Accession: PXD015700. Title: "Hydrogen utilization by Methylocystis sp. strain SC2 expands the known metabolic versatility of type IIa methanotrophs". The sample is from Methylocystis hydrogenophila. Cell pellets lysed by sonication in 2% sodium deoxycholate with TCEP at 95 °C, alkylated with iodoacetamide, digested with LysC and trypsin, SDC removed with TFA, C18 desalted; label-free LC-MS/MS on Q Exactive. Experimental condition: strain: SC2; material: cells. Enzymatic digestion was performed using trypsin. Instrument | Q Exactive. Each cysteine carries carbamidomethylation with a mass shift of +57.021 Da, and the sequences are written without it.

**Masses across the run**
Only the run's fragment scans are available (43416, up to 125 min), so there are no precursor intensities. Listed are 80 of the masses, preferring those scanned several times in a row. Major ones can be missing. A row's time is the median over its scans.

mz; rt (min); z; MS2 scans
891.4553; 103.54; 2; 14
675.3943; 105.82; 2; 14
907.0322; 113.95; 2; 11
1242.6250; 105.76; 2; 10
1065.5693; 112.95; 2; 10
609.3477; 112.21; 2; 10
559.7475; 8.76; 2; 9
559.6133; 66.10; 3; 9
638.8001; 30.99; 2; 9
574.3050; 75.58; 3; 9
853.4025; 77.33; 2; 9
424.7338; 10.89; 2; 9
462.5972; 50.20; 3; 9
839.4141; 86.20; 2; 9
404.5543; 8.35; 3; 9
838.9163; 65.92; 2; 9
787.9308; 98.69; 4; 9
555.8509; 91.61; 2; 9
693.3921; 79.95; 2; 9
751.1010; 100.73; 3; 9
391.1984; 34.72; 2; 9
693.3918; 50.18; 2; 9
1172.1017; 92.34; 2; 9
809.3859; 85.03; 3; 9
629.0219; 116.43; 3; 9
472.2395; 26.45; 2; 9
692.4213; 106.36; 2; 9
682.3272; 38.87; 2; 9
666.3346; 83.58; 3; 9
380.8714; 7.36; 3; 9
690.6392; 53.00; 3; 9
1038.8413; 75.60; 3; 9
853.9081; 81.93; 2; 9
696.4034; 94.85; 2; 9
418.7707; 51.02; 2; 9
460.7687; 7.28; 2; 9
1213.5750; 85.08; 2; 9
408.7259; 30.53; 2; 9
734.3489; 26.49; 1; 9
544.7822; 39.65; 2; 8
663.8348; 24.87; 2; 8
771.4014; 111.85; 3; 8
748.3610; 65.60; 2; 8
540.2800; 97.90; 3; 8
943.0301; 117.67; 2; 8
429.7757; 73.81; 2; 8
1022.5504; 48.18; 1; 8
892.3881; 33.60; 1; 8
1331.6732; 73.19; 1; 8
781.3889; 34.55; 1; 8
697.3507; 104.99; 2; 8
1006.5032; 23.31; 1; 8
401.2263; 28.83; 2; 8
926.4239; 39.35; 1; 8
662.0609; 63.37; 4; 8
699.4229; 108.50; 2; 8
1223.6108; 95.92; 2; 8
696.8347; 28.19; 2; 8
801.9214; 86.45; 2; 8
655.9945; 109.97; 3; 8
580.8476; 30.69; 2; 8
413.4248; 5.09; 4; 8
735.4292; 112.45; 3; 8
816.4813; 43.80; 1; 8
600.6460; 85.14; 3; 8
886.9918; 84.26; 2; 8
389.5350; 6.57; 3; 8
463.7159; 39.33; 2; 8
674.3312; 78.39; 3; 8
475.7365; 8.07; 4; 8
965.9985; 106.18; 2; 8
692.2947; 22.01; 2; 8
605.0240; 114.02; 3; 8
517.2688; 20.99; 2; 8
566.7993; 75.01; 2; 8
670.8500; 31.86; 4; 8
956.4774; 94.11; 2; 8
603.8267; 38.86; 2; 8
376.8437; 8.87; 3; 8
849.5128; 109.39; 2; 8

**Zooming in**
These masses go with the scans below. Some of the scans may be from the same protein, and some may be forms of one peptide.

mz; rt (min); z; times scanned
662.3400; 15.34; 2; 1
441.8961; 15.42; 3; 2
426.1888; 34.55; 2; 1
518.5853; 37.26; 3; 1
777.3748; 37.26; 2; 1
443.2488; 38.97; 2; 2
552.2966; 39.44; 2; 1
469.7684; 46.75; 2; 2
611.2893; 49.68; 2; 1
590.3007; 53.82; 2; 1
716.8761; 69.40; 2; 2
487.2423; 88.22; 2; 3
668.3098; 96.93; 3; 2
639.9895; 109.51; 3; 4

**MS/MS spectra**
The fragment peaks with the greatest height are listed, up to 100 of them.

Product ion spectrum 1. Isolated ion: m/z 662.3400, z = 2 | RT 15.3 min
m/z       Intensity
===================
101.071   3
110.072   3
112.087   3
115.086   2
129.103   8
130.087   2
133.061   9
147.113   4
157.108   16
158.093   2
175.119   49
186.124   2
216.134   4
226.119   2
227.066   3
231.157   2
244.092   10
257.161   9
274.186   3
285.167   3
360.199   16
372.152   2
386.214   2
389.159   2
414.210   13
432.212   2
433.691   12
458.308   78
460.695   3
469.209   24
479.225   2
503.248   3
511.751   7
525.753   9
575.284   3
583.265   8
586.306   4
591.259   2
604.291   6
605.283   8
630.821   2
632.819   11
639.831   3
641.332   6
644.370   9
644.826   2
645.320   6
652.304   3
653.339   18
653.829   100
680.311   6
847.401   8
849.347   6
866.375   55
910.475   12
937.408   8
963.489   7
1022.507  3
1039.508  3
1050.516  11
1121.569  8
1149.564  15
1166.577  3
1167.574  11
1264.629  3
Annotation: 175.119 is y1, 274.186 is y2, 458.308 is y4, 644.370 is y6, 910.475 is y8, 1039.508 is y9, 1167.574 is y10, 285.167 is b2, 414.210 is b3, 680.311 is b5, 866.375 is b7, 433.691 is b7++, 937.408 is b8, 469.209 is b8++, 525.753 is b9++, 1149.564 is b10, 575.284 is b10++, 157.108 is y1-H2O, 158.093 is y1-NH3, 257.161 is y2-NH3, 511.751 is y9-NH3++, 849.347 is b7-NH3, 460.695 is b8-NH3++, 386.214 is a3, 1121.569 is a10, 653.339 is prec-H2O++, 653.829 is prec-NH3++, 101.071 is imm Q, 110.072 is imm H, 112.087 is imm R-NH3
First choice: RQEHEADAIVR
Confidence: 0.99

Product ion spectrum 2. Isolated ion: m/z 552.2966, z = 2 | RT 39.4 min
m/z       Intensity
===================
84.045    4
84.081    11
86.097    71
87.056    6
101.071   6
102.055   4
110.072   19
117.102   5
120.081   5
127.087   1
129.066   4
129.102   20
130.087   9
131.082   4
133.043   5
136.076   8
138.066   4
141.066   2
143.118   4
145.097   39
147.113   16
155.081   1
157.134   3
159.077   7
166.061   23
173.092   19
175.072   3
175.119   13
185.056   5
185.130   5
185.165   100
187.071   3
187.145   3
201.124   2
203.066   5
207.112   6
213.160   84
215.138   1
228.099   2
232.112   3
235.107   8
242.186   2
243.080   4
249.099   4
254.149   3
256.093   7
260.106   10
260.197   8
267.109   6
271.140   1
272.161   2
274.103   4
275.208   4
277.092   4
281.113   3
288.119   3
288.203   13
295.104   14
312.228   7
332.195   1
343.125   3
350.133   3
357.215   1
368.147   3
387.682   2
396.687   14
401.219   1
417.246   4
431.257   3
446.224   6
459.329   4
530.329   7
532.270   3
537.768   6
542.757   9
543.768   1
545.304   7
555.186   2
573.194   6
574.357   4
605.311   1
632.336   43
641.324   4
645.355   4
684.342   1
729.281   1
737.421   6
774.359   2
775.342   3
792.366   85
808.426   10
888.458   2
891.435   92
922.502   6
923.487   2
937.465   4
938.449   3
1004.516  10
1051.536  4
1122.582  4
Annotation: 175.119 is y1, 288.203 is y2, 417.246 is y3, 545.304 is y4, 632.336 is y5, 792.366 is y6, 396.687 is y6++, 891.435 is y7, 446.224 is y7++, 1004.516 is y8, 213.160 is b2, 312.228 is b3, 774.359 is y6-H2O, 775.342 is y6-NH3, 387.682 is y6-H2O++, 185.165 is a2, 232.112 is int. VC-CO, 260.106 is int. VC, 84.045 is imm E-H2O, 86.097 is imm L/I, 101.071 is imm Q, 102.055 is imm E, 133.043 is imm C(cam)
First choice: VLVCSQEIR
Confidence: 0.99
Likely also present: TADSASAENAYDALKK, charge 3, m/z 552.27; its peaks: 147.113 is y1, 173.092 is b2, 275.208 is y2, 288.119 is b3, 459.329 is y4, 574.357 is y5, 737.421 is y6, 922.502 is y8, 1051.536 is y9, 1122.582 is y10

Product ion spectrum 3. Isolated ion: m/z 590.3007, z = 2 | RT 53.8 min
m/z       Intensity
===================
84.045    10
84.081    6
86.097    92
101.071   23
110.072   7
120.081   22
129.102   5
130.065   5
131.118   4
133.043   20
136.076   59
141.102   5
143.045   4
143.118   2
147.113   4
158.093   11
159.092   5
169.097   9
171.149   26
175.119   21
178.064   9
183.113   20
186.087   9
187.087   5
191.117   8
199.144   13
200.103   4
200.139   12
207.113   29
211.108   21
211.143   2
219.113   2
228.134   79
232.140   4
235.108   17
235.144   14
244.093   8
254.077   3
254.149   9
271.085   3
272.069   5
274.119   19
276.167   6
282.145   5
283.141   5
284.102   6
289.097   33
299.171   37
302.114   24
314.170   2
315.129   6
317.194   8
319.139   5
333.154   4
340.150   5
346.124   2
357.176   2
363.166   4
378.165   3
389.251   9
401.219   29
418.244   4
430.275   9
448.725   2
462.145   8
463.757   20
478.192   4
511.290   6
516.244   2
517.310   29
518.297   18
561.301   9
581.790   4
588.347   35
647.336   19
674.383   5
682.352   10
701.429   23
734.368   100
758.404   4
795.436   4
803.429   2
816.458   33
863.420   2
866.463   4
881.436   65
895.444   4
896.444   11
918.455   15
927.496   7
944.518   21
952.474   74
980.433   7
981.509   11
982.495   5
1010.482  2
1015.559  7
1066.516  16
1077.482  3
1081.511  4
Annotation: 175.119 is y1, 276.167 is y2, 389.251 is y3, 518.297 is y4, 647.336 is y5, 734.368 is y6, 881.436 is y7, 952.474 is y8, 1066.516 is y9, 228.134 is b2, 299.171 is b3, 158.093 is y1-NH3, 863.420 is y7-H2O, 211.108 is b2-NH3, 282.145 is b3-NH3, 516.244 is b5-NH3, 200.139 is a2, 581.790 is prec-NH3++, 186.087 is int. NA, 191.117 is int. AF-CO, 207.113 is int. FS-CO, 219.113 is int. AF, 235.108 is int. FS, 333.154 is int. NAF, 346.124 is int. SEE, 84.045 is imm E-H2O, 86.097 is imm L/I, 120.081 is imm F
First choice: LNAFSEEITR
Confidence: 0.99

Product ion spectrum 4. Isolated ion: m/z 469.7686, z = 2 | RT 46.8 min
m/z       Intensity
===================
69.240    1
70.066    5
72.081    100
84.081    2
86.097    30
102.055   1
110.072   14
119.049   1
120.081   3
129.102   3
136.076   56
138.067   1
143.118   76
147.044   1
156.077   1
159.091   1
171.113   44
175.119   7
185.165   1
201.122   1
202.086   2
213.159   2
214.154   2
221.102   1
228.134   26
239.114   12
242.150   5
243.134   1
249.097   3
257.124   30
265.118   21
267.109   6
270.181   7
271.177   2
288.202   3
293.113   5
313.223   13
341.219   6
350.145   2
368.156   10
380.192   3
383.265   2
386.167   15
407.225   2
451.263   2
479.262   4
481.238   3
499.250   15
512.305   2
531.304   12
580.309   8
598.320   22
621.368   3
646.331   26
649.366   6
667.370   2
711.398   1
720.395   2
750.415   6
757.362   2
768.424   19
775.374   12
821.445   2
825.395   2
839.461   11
Annotation: 257.124 is y2, 386.167 is y3, 499.250 is y4, 598.320 is y5, 711.398 is y6, 768.424 is y7, 839.461 is y8, 171.113 is b2, 228.134 is b3, 341.219 is b4, 102.055 is y1-H2O, 239.114 is y2-H2O, 368.156 is y3-H2O, 481.238 is y4-H2O, 580.309 is y5-H2O, 750.415 is y7-H2O, 821.445 is y8-H2O, 143.118 is a2, 313.223 is a4, 185.165 is int. IV-CO, 213.159 is int. IV, 242.150 is int. AGI, 243.134 is int. IE, 249.097 is int. EH-H2O, 267.109 is int. EH, 270.181 is int. GIV, 380.192 is int. IEH, 383.265 is int. GIVI, 479.262 is int. VIEH, 72.081 is imm V, 86.097 is imm L/I, 110.072 is imm H
First choice: VAGIVIEHT
Confidence: 0.99

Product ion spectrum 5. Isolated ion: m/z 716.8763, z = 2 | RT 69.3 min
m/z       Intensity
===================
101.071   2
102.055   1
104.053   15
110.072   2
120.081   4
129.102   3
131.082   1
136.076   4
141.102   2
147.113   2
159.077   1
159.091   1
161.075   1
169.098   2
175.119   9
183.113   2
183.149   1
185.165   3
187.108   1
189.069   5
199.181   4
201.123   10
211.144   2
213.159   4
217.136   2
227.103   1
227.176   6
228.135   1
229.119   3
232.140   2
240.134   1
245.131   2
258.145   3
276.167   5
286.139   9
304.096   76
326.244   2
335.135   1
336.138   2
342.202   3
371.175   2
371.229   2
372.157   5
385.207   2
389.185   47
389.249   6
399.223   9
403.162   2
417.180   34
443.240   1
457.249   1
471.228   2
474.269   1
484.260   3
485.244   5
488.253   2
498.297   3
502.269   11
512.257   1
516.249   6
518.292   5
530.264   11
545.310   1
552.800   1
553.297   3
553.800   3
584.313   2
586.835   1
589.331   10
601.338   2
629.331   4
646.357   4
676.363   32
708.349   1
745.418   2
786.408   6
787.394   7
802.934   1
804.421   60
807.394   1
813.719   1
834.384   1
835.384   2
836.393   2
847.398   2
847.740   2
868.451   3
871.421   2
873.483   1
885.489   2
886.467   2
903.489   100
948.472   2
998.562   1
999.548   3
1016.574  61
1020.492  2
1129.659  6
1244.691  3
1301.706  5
Annotation: 175.119 is y1, 276.167 is y2, 389.249 is y3, 518.292 is y4, 589.331 is y5, 676.363 is y6, 804.421 is y7, 903.489 is y8, 1016.574 is y9, 1129.659 is y10, 1244.691 is y11, 1301.706 is y12, 189.069 is b2, 304.096 is b3, 417.180 is b4, 530.264 is b5, 629.331 is b6, 786.408 is y7-H2O, 787.394 is y7-NH3, 886.467 is y8-NH3, 443.240 is y8-H2O++, 998.562 is y9-H2O, 999.548 is y9-NH3, 512.257 is b5-H2O, 161.075 is a2, 389.185 is a4, 502.269 is a5, 601.338 is a6, 131.082 is int. SA-CO, 159.077 is int. SA, 185.165 is int. IV-CO, 199.181 is int. II-CO, 201.123 is int. DI-CO, 213.159 is int. IV, 227.176 is int. II, 228.135 is int. VQ, 229.119 is int. DI, 286.139 is int. GDI, 326.244 is int. IIV, 342.202 is int. DII, 399.223 is int. GDII, 101.071 is imm Q, 102.055 is imm E, 104.053 is imm M
First choice: MGDIIVQSAELTR
Confidence: 0.99

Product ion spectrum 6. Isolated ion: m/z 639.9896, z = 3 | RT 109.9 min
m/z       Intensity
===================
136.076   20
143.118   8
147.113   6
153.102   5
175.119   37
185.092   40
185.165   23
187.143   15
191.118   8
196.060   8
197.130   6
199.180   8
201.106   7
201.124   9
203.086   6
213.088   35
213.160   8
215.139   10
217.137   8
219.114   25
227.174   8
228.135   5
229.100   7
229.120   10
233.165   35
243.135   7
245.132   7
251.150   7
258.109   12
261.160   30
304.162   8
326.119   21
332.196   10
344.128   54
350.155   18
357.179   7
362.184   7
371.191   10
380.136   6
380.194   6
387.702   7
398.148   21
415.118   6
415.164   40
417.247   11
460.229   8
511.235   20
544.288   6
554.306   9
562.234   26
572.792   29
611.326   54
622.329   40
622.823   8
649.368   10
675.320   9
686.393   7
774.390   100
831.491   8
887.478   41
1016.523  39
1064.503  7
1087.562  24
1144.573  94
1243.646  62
Annotation: 175.119 is y1, 304.162 is y2, 417.247 is y3, 554.306 is y4, 611.326 is y5, 387.702 is y6++, 887.478 is y7, 1016.523 is y8, 1087.562 is y9, 544.288 is y9++, 572.792 is y10++, 1243.646 is y11, 622.329 is y11++, 213.088 is b2, 344.128 is b3, 415.164 is b4, 562.234 is b5, 675.320 is b6, 774.390 is b7, 1144.573 is b11, 326.119 is b3-H2O, 185.092 is a2, 185.165 is int. IV-CO, 191.118 is int. AF-CO, 201.106 is int. PM-CO, 203.086 is int. MA, 213.160 is int. IV, 215.139 is int. EI-CO, 219.114 is int. AF, 228.135 is int. VGA, 229.100 is int. PM, 233.165 is int. FI-CO, 243.135 is int. EI, 251.150 is int. HL, 258.109 is int. GAE, 261.160 is int. FI, 332.196 is int. AFI, 350.155 is int. MAF, 357.179 is int. VGAE, 362.184 is int. HLE-H2O, 371.191 is int. GAEI, 380.194 is int. HLE, 136.076 is imm Y
First choice: DPMAFIVGAEIYGHLER
Confidence: 0.99

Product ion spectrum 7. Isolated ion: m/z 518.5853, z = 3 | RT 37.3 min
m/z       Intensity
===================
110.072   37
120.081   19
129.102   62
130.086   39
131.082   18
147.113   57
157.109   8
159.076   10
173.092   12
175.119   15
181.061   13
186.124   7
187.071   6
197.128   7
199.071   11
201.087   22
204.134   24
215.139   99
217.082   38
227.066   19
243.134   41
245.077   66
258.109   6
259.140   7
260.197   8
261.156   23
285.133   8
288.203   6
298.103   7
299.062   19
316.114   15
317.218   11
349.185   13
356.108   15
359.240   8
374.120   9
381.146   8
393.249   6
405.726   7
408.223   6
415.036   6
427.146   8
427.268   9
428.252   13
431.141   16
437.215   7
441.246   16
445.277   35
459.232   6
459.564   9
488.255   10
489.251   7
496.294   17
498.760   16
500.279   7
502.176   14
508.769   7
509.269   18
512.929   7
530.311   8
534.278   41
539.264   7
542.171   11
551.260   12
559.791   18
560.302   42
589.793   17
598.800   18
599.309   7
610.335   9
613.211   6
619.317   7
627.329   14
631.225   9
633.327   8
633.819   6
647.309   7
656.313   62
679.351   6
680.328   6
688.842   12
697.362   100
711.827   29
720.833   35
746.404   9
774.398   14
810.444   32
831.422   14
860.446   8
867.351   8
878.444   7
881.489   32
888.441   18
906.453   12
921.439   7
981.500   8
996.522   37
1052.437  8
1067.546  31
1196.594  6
Annotation: 147.113 is y1, 260.197 is y2, 317.218 is y3, 445.277 is y4, 560.302 is y5, 697.362 is y6, 349.185 is y6++, 810.444 is y7, 405.726 is y7++, 881.489 is y8, 441.246 is y8++, 498.760 is y9++, 1067.546 is y10, 534.278 is y10++, 1196.594 is y11, 598.800 is y11++, 656.313 is y12++, 720.833 is y13++, 243.134 is b2, 129.102 is y1-H2O, 130.086 is y1-NH3, 427.268 is y4-H2O, 428.252 is y4-NH3, 679.351 is y6-H2O, 589.793 is y11-H2O++, 647.309 is y12-H2O++, 711.827 is y13-H2O++, 215.139 is a2, 159.076 is int. AD-CO, 173.092 is int. EA-CO, 187.071 is int. AD, 201.087 is int. EA, 217.082 is int. ED-CO, 227.066 is int. ED-H2O, 245.077 is int. ED, 258.109 is int. ADA, 298.103 is int. DEA-H2O, 316.114 is int. DEA, 356.108 is int. EDE-H2O, 374.120 is int. EDE, 431.141 is int. DEAD, 437.215 is int. DAIH, 110.072 is imm H
First choice: IEDEADAIHDQGLK
Confidence: 0.85
Could also be: IEDEADALHDQGLK 0.15
Likely also present: RPIEMFGGK, charge 2, m/z 517.78; its peaks: 204.134 is y2, 261.156 is y3, 408.223 is y4, 539.264 is y5, 627.329 is b5, 774.398 is b6, 831.422 is b7, 878.444 is y8, 888.441 is b8

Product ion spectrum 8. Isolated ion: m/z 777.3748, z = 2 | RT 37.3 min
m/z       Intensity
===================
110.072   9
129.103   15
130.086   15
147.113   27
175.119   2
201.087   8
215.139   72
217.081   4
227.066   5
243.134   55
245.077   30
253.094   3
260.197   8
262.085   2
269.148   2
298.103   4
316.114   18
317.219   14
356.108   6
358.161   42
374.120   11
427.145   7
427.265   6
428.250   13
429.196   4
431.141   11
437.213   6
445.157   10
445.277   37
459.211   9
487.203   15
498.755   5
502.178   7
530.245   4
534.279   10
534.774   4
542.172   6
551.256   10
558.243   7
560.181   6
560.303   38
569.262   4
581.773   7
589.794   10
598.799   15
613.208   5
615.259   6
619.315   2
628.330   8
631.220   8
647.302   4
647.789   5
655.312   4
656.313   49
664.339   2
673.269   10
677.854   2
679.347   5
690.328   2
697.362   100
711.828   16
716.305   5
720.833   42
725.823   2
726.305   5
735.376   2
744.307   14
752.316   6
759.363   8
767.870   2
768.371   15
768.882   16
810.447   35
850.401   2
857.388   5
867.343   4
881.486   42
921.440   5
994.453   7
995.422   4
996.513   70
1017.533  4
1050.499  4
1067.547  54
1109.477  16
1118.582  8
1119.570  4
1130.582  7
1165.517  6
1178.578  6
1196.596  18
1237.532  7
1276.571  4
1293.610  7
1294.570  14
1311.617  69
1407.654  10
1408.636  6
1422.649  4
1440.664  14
Same neutral mass as scan 7, at another charge and at about the same time. Shared peaks include that scan's y8, y9++, y10, y10++, y11, y11++, y12++ and y13++.
Annotation: 147.113 is y1, 260.197 is y2, 317.219 is y3, 445.277 is y4, 560.303 is y5, 697.362 is y6, 810.447 is y7, 881.486 is y8, 996.513 is y9, 498.755 is y9++, 1067.547 is y10, 534.279 is y10++, 1196.596 is y11, 598.799 is y11++, 1311.617 is y12, 656.313 is y12++, 1440.664 is y13, 720.833 is y13++, 243.134 is b2, 358.161 is b3, 487.203 is b4, 558.243 is b5, 673.269 is b6, 744.307 is b7, 857.388 is b8, 994.453 is b9, 1109.477 is b10, 1237.532 is b11, 1294.570 is b12, 647.789 is b12++, 1407.654 is b13, 129.103 is y1-H2O, 130.086 is y1-NH3, 427.265 is y4-H2O, 428.250 is y4-NH3, 679.347 is y6-H2O, 1178.578 is y11-H2O, 589.794 is y11-H2O++, 1293.610 is y12-H2O, 647.302 is y12-H2O++, 1422.649 is y13-H2O, 711.828 is y13-H2O++, 215.139 is a2, 459.211 is a4, 530.245 is a5, 768.371 is prec-H2O++, 201.087 is int. EA, 217.081 is int. ED-CO, 227.066 is int. ED-H2O, 245.077 is int. ED, 253.094 is int. HD, 298.103 is int. DEA-H2O, 316.114 is int. DEA, 356.108 is int. EDE-H2O, 374.120 is int. EDE, 431.141 is int. DEAD, 437.213 is int. DAIH, 445.157 is int. EDEA, 110.072 is imm H
First choice: IEDEADAIHDQGLK
Confidence: 0.85
Could also be: IEDEADALHDQGLK 0.15

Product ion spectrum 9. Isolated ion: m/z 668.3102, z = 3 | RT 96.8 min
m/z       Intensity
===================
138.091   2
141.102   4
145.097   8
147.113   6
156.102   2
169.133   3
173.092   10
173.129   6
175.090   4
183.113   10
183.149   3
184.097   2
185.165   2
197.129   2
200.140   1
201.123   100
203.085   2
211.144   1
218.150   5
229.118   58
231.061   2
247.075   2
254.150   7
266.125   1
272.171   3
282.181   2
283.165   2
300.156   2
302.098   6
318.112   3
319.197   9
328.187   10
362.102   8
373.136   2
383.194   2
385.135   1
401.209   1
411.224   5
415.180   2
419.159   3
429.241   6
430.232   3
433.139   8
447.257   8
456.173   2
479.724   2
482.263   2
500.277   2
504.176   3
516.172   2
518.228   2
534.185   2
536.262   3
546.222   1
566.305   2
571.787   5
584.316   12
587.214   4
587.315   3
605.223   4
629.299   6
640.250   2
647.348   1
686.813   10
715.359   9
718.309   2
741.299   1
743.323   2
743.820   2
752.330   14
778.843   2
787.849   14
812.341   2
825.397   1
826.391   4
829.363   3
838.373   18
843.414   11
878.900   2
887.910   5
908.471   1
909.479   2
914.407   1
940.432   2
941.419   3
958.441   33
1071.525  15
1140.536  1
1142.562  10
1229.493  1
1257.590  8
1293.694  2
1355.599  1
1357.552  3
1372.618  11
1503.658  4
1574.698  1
Annotation: 147.113 is y1, 218.150 is y2, 319.197 is y3, 447.257 is y4, 584.316 is y5, 715.359 is y6, 843.414 is y7, 958.441 is y8, 479.724 is y8++, 1071.525 is y9, 536.262 is y9++, 1142.562 is y10, 571.787 is y10++, 1257.590 is y11, 629.299 is y11++, 1372.618 is y12, 686.813 is y12++, 1503.658 is y13, 752.330 is y13++, 1574.698 is y14, 787.849 is y14++, 838.373 is y15++, 887.910 is y16++, 229.118 is b2, 328.187 is b3, 778.843 is b14++, 200.140 is y2-H2O, 430.232 is y4-NH3, 566.305 is y5-H2O, 825.397 is y7-H2O, 826.391 is y7-NH3, 940.432 is y8-H2O, 941.419 is y8-NH3, 1355.599 is y12-NH3, 743.323 is y13-H2O++, 743.820 is y13-NH3++, 829.363 is y15-H2O++, 878.900 is y16-H2O++, 411.224 is b4-H2O, 482.263 is b5-H2O, 201.123 is a2, 145.097 is int. TA-CO, 173.092 is int. TA, 175.090 is int. AM-CO, 203.085 is int. AM, 231.061 is int. DD, 247.075 is int. MD, 266.125 is int. HQ, 300.156 is int. DAI, 302.098 is int. DDA, 318.112 is int. AMD, 362.102 is int. MDD, 415.180 is int. DDAI, 419.159 is int. TAMD, 433.139 is int. AMDD
First choice: DLVTAMDDAIDQMHQTAK
Confidence: 0.99

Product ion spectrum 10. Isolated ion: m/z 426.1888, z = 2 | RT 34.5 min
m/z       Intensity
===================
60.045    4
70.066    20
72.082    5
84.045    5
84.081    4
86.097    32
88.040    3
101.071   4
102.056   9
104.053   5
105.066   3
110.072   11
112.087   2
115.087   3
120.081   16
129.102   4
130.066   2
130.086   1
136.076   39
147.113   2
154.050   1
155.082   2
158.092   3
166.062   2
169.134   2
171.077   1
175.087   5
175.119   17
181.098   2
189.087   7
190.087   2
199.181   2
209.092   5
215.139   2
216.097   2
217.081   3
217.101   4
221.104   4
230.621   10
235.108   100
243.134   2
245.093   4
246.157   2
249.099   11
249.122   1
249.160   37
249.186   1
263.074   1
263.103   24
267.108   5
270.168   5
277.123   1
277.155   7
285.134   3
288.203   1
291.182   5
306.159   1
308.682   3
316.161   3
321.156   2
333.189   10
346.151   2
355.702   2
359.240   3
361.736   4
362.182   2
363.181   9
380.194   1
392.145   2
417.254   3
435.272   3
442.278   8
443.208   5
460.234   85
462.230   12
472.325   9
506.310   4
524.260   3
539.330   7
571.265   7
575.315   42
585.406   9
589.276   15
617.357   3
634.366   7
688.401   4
Annotation: 175.119 is y1, 306.159 is y2, 363.181 is y3, 460.234 is y4, 230.621 is y4++, 589.276 is y5, 263.103 is b2, 392.145 is b3, 158.092 is y1-NH3, 346.151 is y3-NH3, 443.208 is y4-NH3, 571.265 is y5-H2O, 245.093 is b2-H2O, 88.040 is a1, 235.108 is a2, 155.082 is int. PG, 70.066 is imm P, 84.045 is imm E-H2O, 102.056 is imm E, 104.053 is imm M, 112.087 is imm R-NH3, 120.081 is imm F
First choice: DFEPGMR
Confidence: 0.98
Likely also present: YIIETGR, charge 2, m/z 426.23; its peaks: 277.155 is b2, 333.189 is y3, 462.230 is y4, 575.315 is y5, 688.401 is y6

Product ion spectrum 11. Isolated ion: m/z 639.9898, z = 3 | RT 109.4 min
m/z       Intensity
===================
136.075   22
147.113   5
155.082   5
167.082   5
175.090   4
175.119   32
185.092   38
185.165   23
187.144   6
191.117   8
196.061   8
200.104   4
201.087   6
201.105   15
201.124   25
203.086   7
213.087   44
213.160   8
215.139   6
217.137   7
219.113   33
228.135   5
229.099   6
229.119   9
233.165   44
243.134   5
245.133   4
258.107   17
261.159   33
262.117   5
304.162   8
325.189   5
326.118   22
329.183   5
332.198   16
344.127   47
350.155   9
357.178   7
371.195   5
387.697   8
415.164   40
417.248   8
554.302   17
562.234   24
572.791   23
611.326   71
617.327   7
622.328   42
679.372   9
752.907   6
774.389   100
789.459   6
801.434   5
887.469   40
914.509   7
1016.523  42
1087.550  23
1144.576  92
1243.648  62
Same precursor as scan 6 and at about the same time. Recurring here: that scan's y5, y6++, y7, y8, y9, y10++, y11 and y11++.
Annotation: 175.119 is y1, 304.162 is y2, 417.248 is y3, 554.302 is y4, 611.326 is y5, 387.697 is y6++, 887.469 is y7, 1016.523 is y8, 1087.550 is y9, 572.791 is y10++, 1243.648 is y11, 622.328 is y11++, 213.087 is b2, 344.127 is b3, 415.164 is b4, 562.234 is b5, 774.389 is b7, 1144.576 is b11, 326.118 is b3-H2O, 185.092 is a2, 175.090 is int. MA-CO, 185.165 is int. IV-CO, 191.117 is int. AF-CO, 201.087 is int. AE, 201.105 is int. PM-CO, 203.086 is int. MA, 213.160 is int. IV, 215.139 is int. EI-CO, 219.113 is int. AF, 228.135 is int. VGA, 229.099 is int. PM, 233.165 is int. FI-CO, 243.134 is int. EI, 258.107 is int. GAE, 261.159 is int. FI, 332.198 is int. AFI, 350.155 is int. MAF, 357.178 is int. VGAE, 371.195 is int. GAEI, 136.075 is imm Y
First choice: DPMAFIVGAEIYGHLER
Confidence: 0.99

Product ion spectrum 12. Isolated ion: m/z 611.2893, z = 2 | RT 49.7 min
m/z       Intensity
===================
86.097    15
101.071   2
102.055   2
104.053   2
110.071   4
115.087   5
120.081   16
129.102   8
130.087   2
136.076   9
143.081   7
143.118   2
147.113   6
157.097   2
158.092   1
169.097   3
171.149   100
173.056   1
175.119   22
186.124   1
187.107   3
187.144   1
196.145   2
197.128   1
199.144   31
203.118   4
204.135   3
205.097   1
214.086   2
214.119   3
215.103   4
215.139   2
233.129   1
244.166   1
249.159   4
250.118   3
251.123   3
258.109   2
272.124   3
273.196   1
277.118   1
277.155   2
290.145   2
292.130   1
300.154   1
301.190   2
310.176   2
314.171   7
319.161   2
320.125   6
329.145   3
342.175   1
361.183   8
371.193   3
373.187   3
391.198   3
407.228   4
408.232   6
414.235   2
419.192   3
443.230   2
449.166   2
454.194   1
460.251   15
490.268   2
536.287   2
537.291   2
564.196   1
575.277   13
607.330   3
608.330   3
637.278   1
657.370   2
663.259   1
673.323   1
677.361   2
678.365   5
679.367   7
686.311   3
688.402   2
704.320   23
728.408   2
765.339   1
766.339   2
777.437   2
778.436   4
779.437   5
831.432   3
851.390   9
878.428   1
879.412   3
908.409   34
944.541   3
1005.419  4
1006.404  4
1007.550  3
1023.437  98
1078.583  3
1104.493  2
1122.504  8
Annotation: 175.119 is y1, 290.145 is y2, 361.183 is y3, 460.251 is y4, 575.277 is y5, 704.320 is y6, 851.390 is y7, 908.409 is y8, 1023.437 is y9, 1122.504 is y10, 199.144 is b2, 314.171 is b3, 371.193 is b4, 158.092 is y1-NH3, 686.311 is y6-H2O, 1005.419 is y9-H2O, 1006.404 is y9-NH3, 1104.493 is y10-H2O, 171.149 is a2, 173.056 is int. DG, 187.107 is int. VD-CO, 205.097 is int. GF, 215.103 is int. VD, 272.124 is int. VDG, 277.118 is int. FE, 320.125 is int. DGF, 419.192 is int. VDGF, 449.166 is int. DGFE, 102.055 is imm E, 120.081 is imm F
First choice: VVDGFEDVADR
Confidence: 0.99

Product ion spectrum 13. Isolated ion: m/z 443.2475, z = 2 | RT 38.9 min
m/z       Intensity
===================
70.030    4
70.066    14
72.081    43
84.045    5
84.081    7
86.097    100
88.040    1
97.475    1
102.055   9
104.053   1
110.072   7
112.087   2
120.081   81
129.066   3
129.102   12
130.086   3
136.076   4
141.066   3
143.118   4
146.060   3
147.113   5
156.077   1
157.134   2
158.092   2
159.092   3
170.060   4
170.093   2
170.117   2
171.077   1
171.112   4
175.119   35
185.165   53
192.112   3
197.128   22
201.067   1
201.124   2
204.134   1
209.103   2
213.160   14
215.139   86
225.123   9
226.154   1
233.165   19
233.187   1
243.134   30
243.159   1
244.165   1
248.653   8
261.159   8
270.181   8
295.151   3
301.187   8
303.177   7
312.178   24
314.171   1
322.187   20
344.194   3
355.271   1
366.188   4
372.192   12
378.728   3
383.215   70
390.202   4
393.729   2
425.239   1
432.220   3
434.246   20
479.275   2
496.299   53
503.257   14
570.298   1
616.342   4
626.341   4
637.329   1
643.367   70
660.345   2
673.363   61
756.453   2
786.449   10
Annotation: 175.119 is y1, 312.178 is y2, 383.215 is y3, 496.299 is y4, 248.653 is y4++, 643.367 is y5, 322.187 is y5++, 756.453 is y6, 378.728 is y6++, 243.134 is b2, 390.202 is b3, 158.092 is y1-NH3, 295.151 is y2-NH3, 366.188 is y3-NH3, 479.275 is y4-NH3, 626.341 is y5-NH3, 225.123 is b2-H2O, 372.192 is b3-H2O, 102.055 is a1, 215.139 is a2, 434.246 is prec-H2O++, 209.103 is int. AH, 233.165 is int. LF-CO, 261.159 is int. LF, 84.045 is imm E-H2O, 86.097 is imm L/I, 110.072 is imm H, 112.087 is imm R-NH3, 120.081 is imm F
First choice: ELFLAHR
Confidence: 0.90
Likely also present: VLGLAEQR, charge 2, m/z 443.26; its peaks: 213.160 is b2, 270.181 is b3, 303.177 is y2, 432.220 is y3, 503.257 is y4, 616.342 is y5, 673.363 is y6, 786.449 is y7

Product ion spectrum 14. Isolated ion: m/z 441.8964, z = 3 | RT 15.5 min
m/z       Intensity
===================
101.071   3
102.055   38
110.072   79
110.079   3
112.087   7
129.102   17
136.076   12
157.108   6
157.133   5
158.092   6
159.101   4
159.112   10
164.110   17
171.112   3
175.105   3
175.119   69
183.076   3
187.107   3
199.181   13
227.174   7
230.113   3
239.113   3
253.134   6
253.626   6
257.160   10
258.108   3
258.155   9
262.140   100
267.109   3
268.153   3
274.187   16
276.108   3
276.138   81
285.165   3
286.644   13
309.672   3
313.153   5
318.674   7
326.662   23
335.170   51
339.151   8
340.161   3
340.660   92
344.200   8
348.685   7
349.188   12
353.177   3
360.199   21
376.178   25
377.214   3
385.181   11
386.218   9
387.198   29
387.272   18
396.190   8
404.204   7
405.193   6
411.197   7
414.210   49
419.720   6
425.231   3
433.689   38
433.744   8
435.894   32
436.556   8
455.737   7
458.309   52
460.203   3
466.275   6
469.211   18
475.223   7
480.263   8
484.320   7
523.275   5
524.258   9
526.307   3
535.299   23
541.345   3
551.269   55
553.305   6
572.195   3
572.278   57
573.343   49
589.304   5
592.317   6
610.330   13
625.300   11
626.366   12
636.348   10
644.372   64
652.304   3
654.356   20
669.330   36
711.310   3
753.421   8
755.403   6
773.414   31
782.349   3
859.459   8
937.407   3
Same neutral mass as scan 1, at another charge and at about the same time. Shared peaks include that scan's b3, b7++, b8, b8++, y1, y2, y4 and y6.
Annotation: 175.119 is y1, 274.187 is y2, 387.272 is y3, 458.309 is y4, 644.372 is y6, 773.414 is y7, 455.737 is y8++, 285.165 is b2, 414.210 is b3, 551.269 is b4, 276.138 is b4++, 340.660 is b5++, 376.178 is b6++, 433.689 is b7++, 937.407 is b8, 469.211 is b8++, 157.108 is y1-H2O, 158.092 is y1-NH3, 257.160 is y2-NH3, 626.366 is y6-H2O, 755.403 is y7-H2O, 460.203 is b8-H2O++, 386.218 is a3, 523.275 is a4, 435.894 is prec-H2O+++, 230.113 is int. QE-CO, 239.113 is int. EH-CO, 258.108 is int. QE, 267.109 is int. EH, 101.071 is imm Q, 102.055 is imm E, 110.072 is imm H, 112.087 is imm R-NH3
First choice: RQEHEADAIVR
Confidence: 0.99

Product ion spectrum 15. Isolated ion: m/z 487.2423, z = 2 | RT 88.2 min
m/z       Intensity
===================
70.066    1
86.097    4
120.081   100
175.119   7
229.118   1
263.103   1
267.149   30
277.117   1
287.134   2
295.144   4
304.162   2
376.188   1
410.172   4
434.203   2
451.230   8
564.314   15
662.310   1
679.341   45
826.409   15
Annotation: 175.119 is y1, 304.162 is y2, 451.230 is y3, 564.314 is y4, 679.341 is y5, 826.409 is y6, 295.144 is b2, 410.172 is b3, 287.134 is y2-NH3, 434.203 is y3-NH3, 662.310 is y5-NH3, 267.149 is a2, 229.118 is int. DL, 263.103 is int. FD, 277.117 is int. FE, 376.188 is int. FDL, 86.097 is imm L/I, 120.081 is imm F
First choice: FFDLFER
Confidence: 0.99

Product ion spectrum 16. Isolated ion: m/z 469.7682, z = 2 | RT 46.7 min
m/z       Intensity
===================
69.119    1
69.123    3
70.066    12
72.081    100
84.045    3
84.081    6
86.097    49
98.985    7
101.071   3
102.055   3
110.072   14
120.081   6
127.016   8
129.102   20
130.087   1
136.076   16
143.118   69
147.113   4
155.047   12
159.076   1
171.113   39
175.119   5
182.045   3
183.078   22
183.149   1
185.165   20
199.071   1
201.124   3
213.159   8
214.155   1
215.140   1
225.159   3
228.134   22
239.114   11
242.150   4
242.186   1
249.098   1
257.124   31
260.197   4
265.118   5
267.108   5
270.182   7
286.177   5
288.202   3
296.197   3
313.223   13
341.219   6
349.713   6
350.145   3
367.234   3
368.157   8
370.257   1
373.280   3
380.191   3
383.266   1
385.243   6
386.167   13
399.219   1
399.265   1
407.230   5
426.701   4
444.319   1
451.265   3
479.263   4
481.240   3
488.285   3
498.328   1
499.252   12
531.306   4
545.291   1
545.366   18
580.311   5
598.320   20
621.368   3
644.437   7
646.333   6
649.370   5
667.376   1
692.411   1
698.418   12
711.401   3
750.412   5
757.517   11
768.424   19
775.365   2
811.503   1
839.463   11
Same precursor as scan 4 and at about the same time. Shared peaks include that scan's b4, y2, y3, y4, y5, y6, y7 and y8.
Annotation: 257.124 is y2, 386.167 is y3, 499.252 is y4, 598.320 is y5, 711.401 is y6, 768.424 is y7, 839.463 is y8, 171.113 is b2, 228.134 is b3, 341.219 is b4, 102.055 is y1-H2O, 239.114 is y2-H2O, 368.157 is y3-H2O, 481.240 is y4-H2O, 580.311 is y5-H2O, 750.412 is y7-H2O, 143.118 is a2, 313.223 is a4, 185.165 is int. IV-CO, 213.159 is int. IV, 242.150 is int. AGI, 249.098 is int. EH-H2O, 267.108 is int. EH, 270.182 is int. GIV, 380.191 is int. IEH, 383.266 is int. GIVI, 479.263 is int. VIEH, 72.081 is imm V, 84.045 is imm E-H2O, 86.097 is imm L/I, 110.072 is imm H
First choice: VAGIVIEHT
Confidence: 0.99

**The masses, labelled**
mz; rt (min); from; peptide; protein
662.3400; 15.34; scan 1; RQEHEADAIVR; DUF47 domain-containing protein (A0A3G8M4D1)
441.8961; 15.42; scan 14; RQEHEADAIVR; DUF47 domain-containing protein (A0A3G8M4D1)
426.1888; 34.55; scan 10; DFEPGMR; DUF47 domain-containing protein (A0A3G8M4D1)
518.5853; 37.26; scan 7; IEDEADAIHDQGLK; DUF47 domain-containing protein (A0A3G8M4D1)
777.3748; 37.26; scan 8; IEDEADAIHDQGLK; DUF47 domain-containing protein (A0A3G8M4D1)
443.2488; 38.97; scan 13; ELFLAHR; DUF47 domain-containing protein (A0A3G8M4D1)
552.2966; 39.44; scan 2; VLVCSQEIR; DUF47 domain-containing protein (A0A3G8M4D1)
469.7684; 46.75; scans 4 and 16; VAGIVIEHT; DUF47 domain-containing protein (A0A3G8M4D1)
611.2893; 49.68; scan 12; VVDGFEDVADR; DUF47 domain-containing protein (A0A3G8M4D1)
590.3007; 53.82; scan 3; LNAFSEEITR; DUF47 domain-containing protein (A0A3G8M4D1)
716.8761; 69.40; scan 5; MGDIIVQSAELTR; DUF47 domain-containing protein (A0A3G8M4D1)
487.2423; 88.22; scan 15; FFDLFER; DUF47 domain-containing protein (A0A3G8M4D1)
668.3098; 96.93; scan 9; DLVTAMDDAIDQMHQTAK; DUF47 domain-containing protein (A0A3G8M4D1)
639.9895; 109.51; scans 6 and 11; DPMAFIVGAEIYGHLER; DUF47 domain-containing protein (A0A3G8M4D1)

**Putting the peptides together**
- Scans 1, 2, 3, 4, 5, 6, 7, 8, 9, 10, 11, 12, 13, 14, 15 and 16: 12 peptides of DUF47 domain-containing protein (EHO51_07020, A0A3G8M4D1, Methylocystis rosea). These scans cover residues 15-21, 43-62, 83-100, 109-115, 117-129, 145-175 and 178-214 of its 214 residues.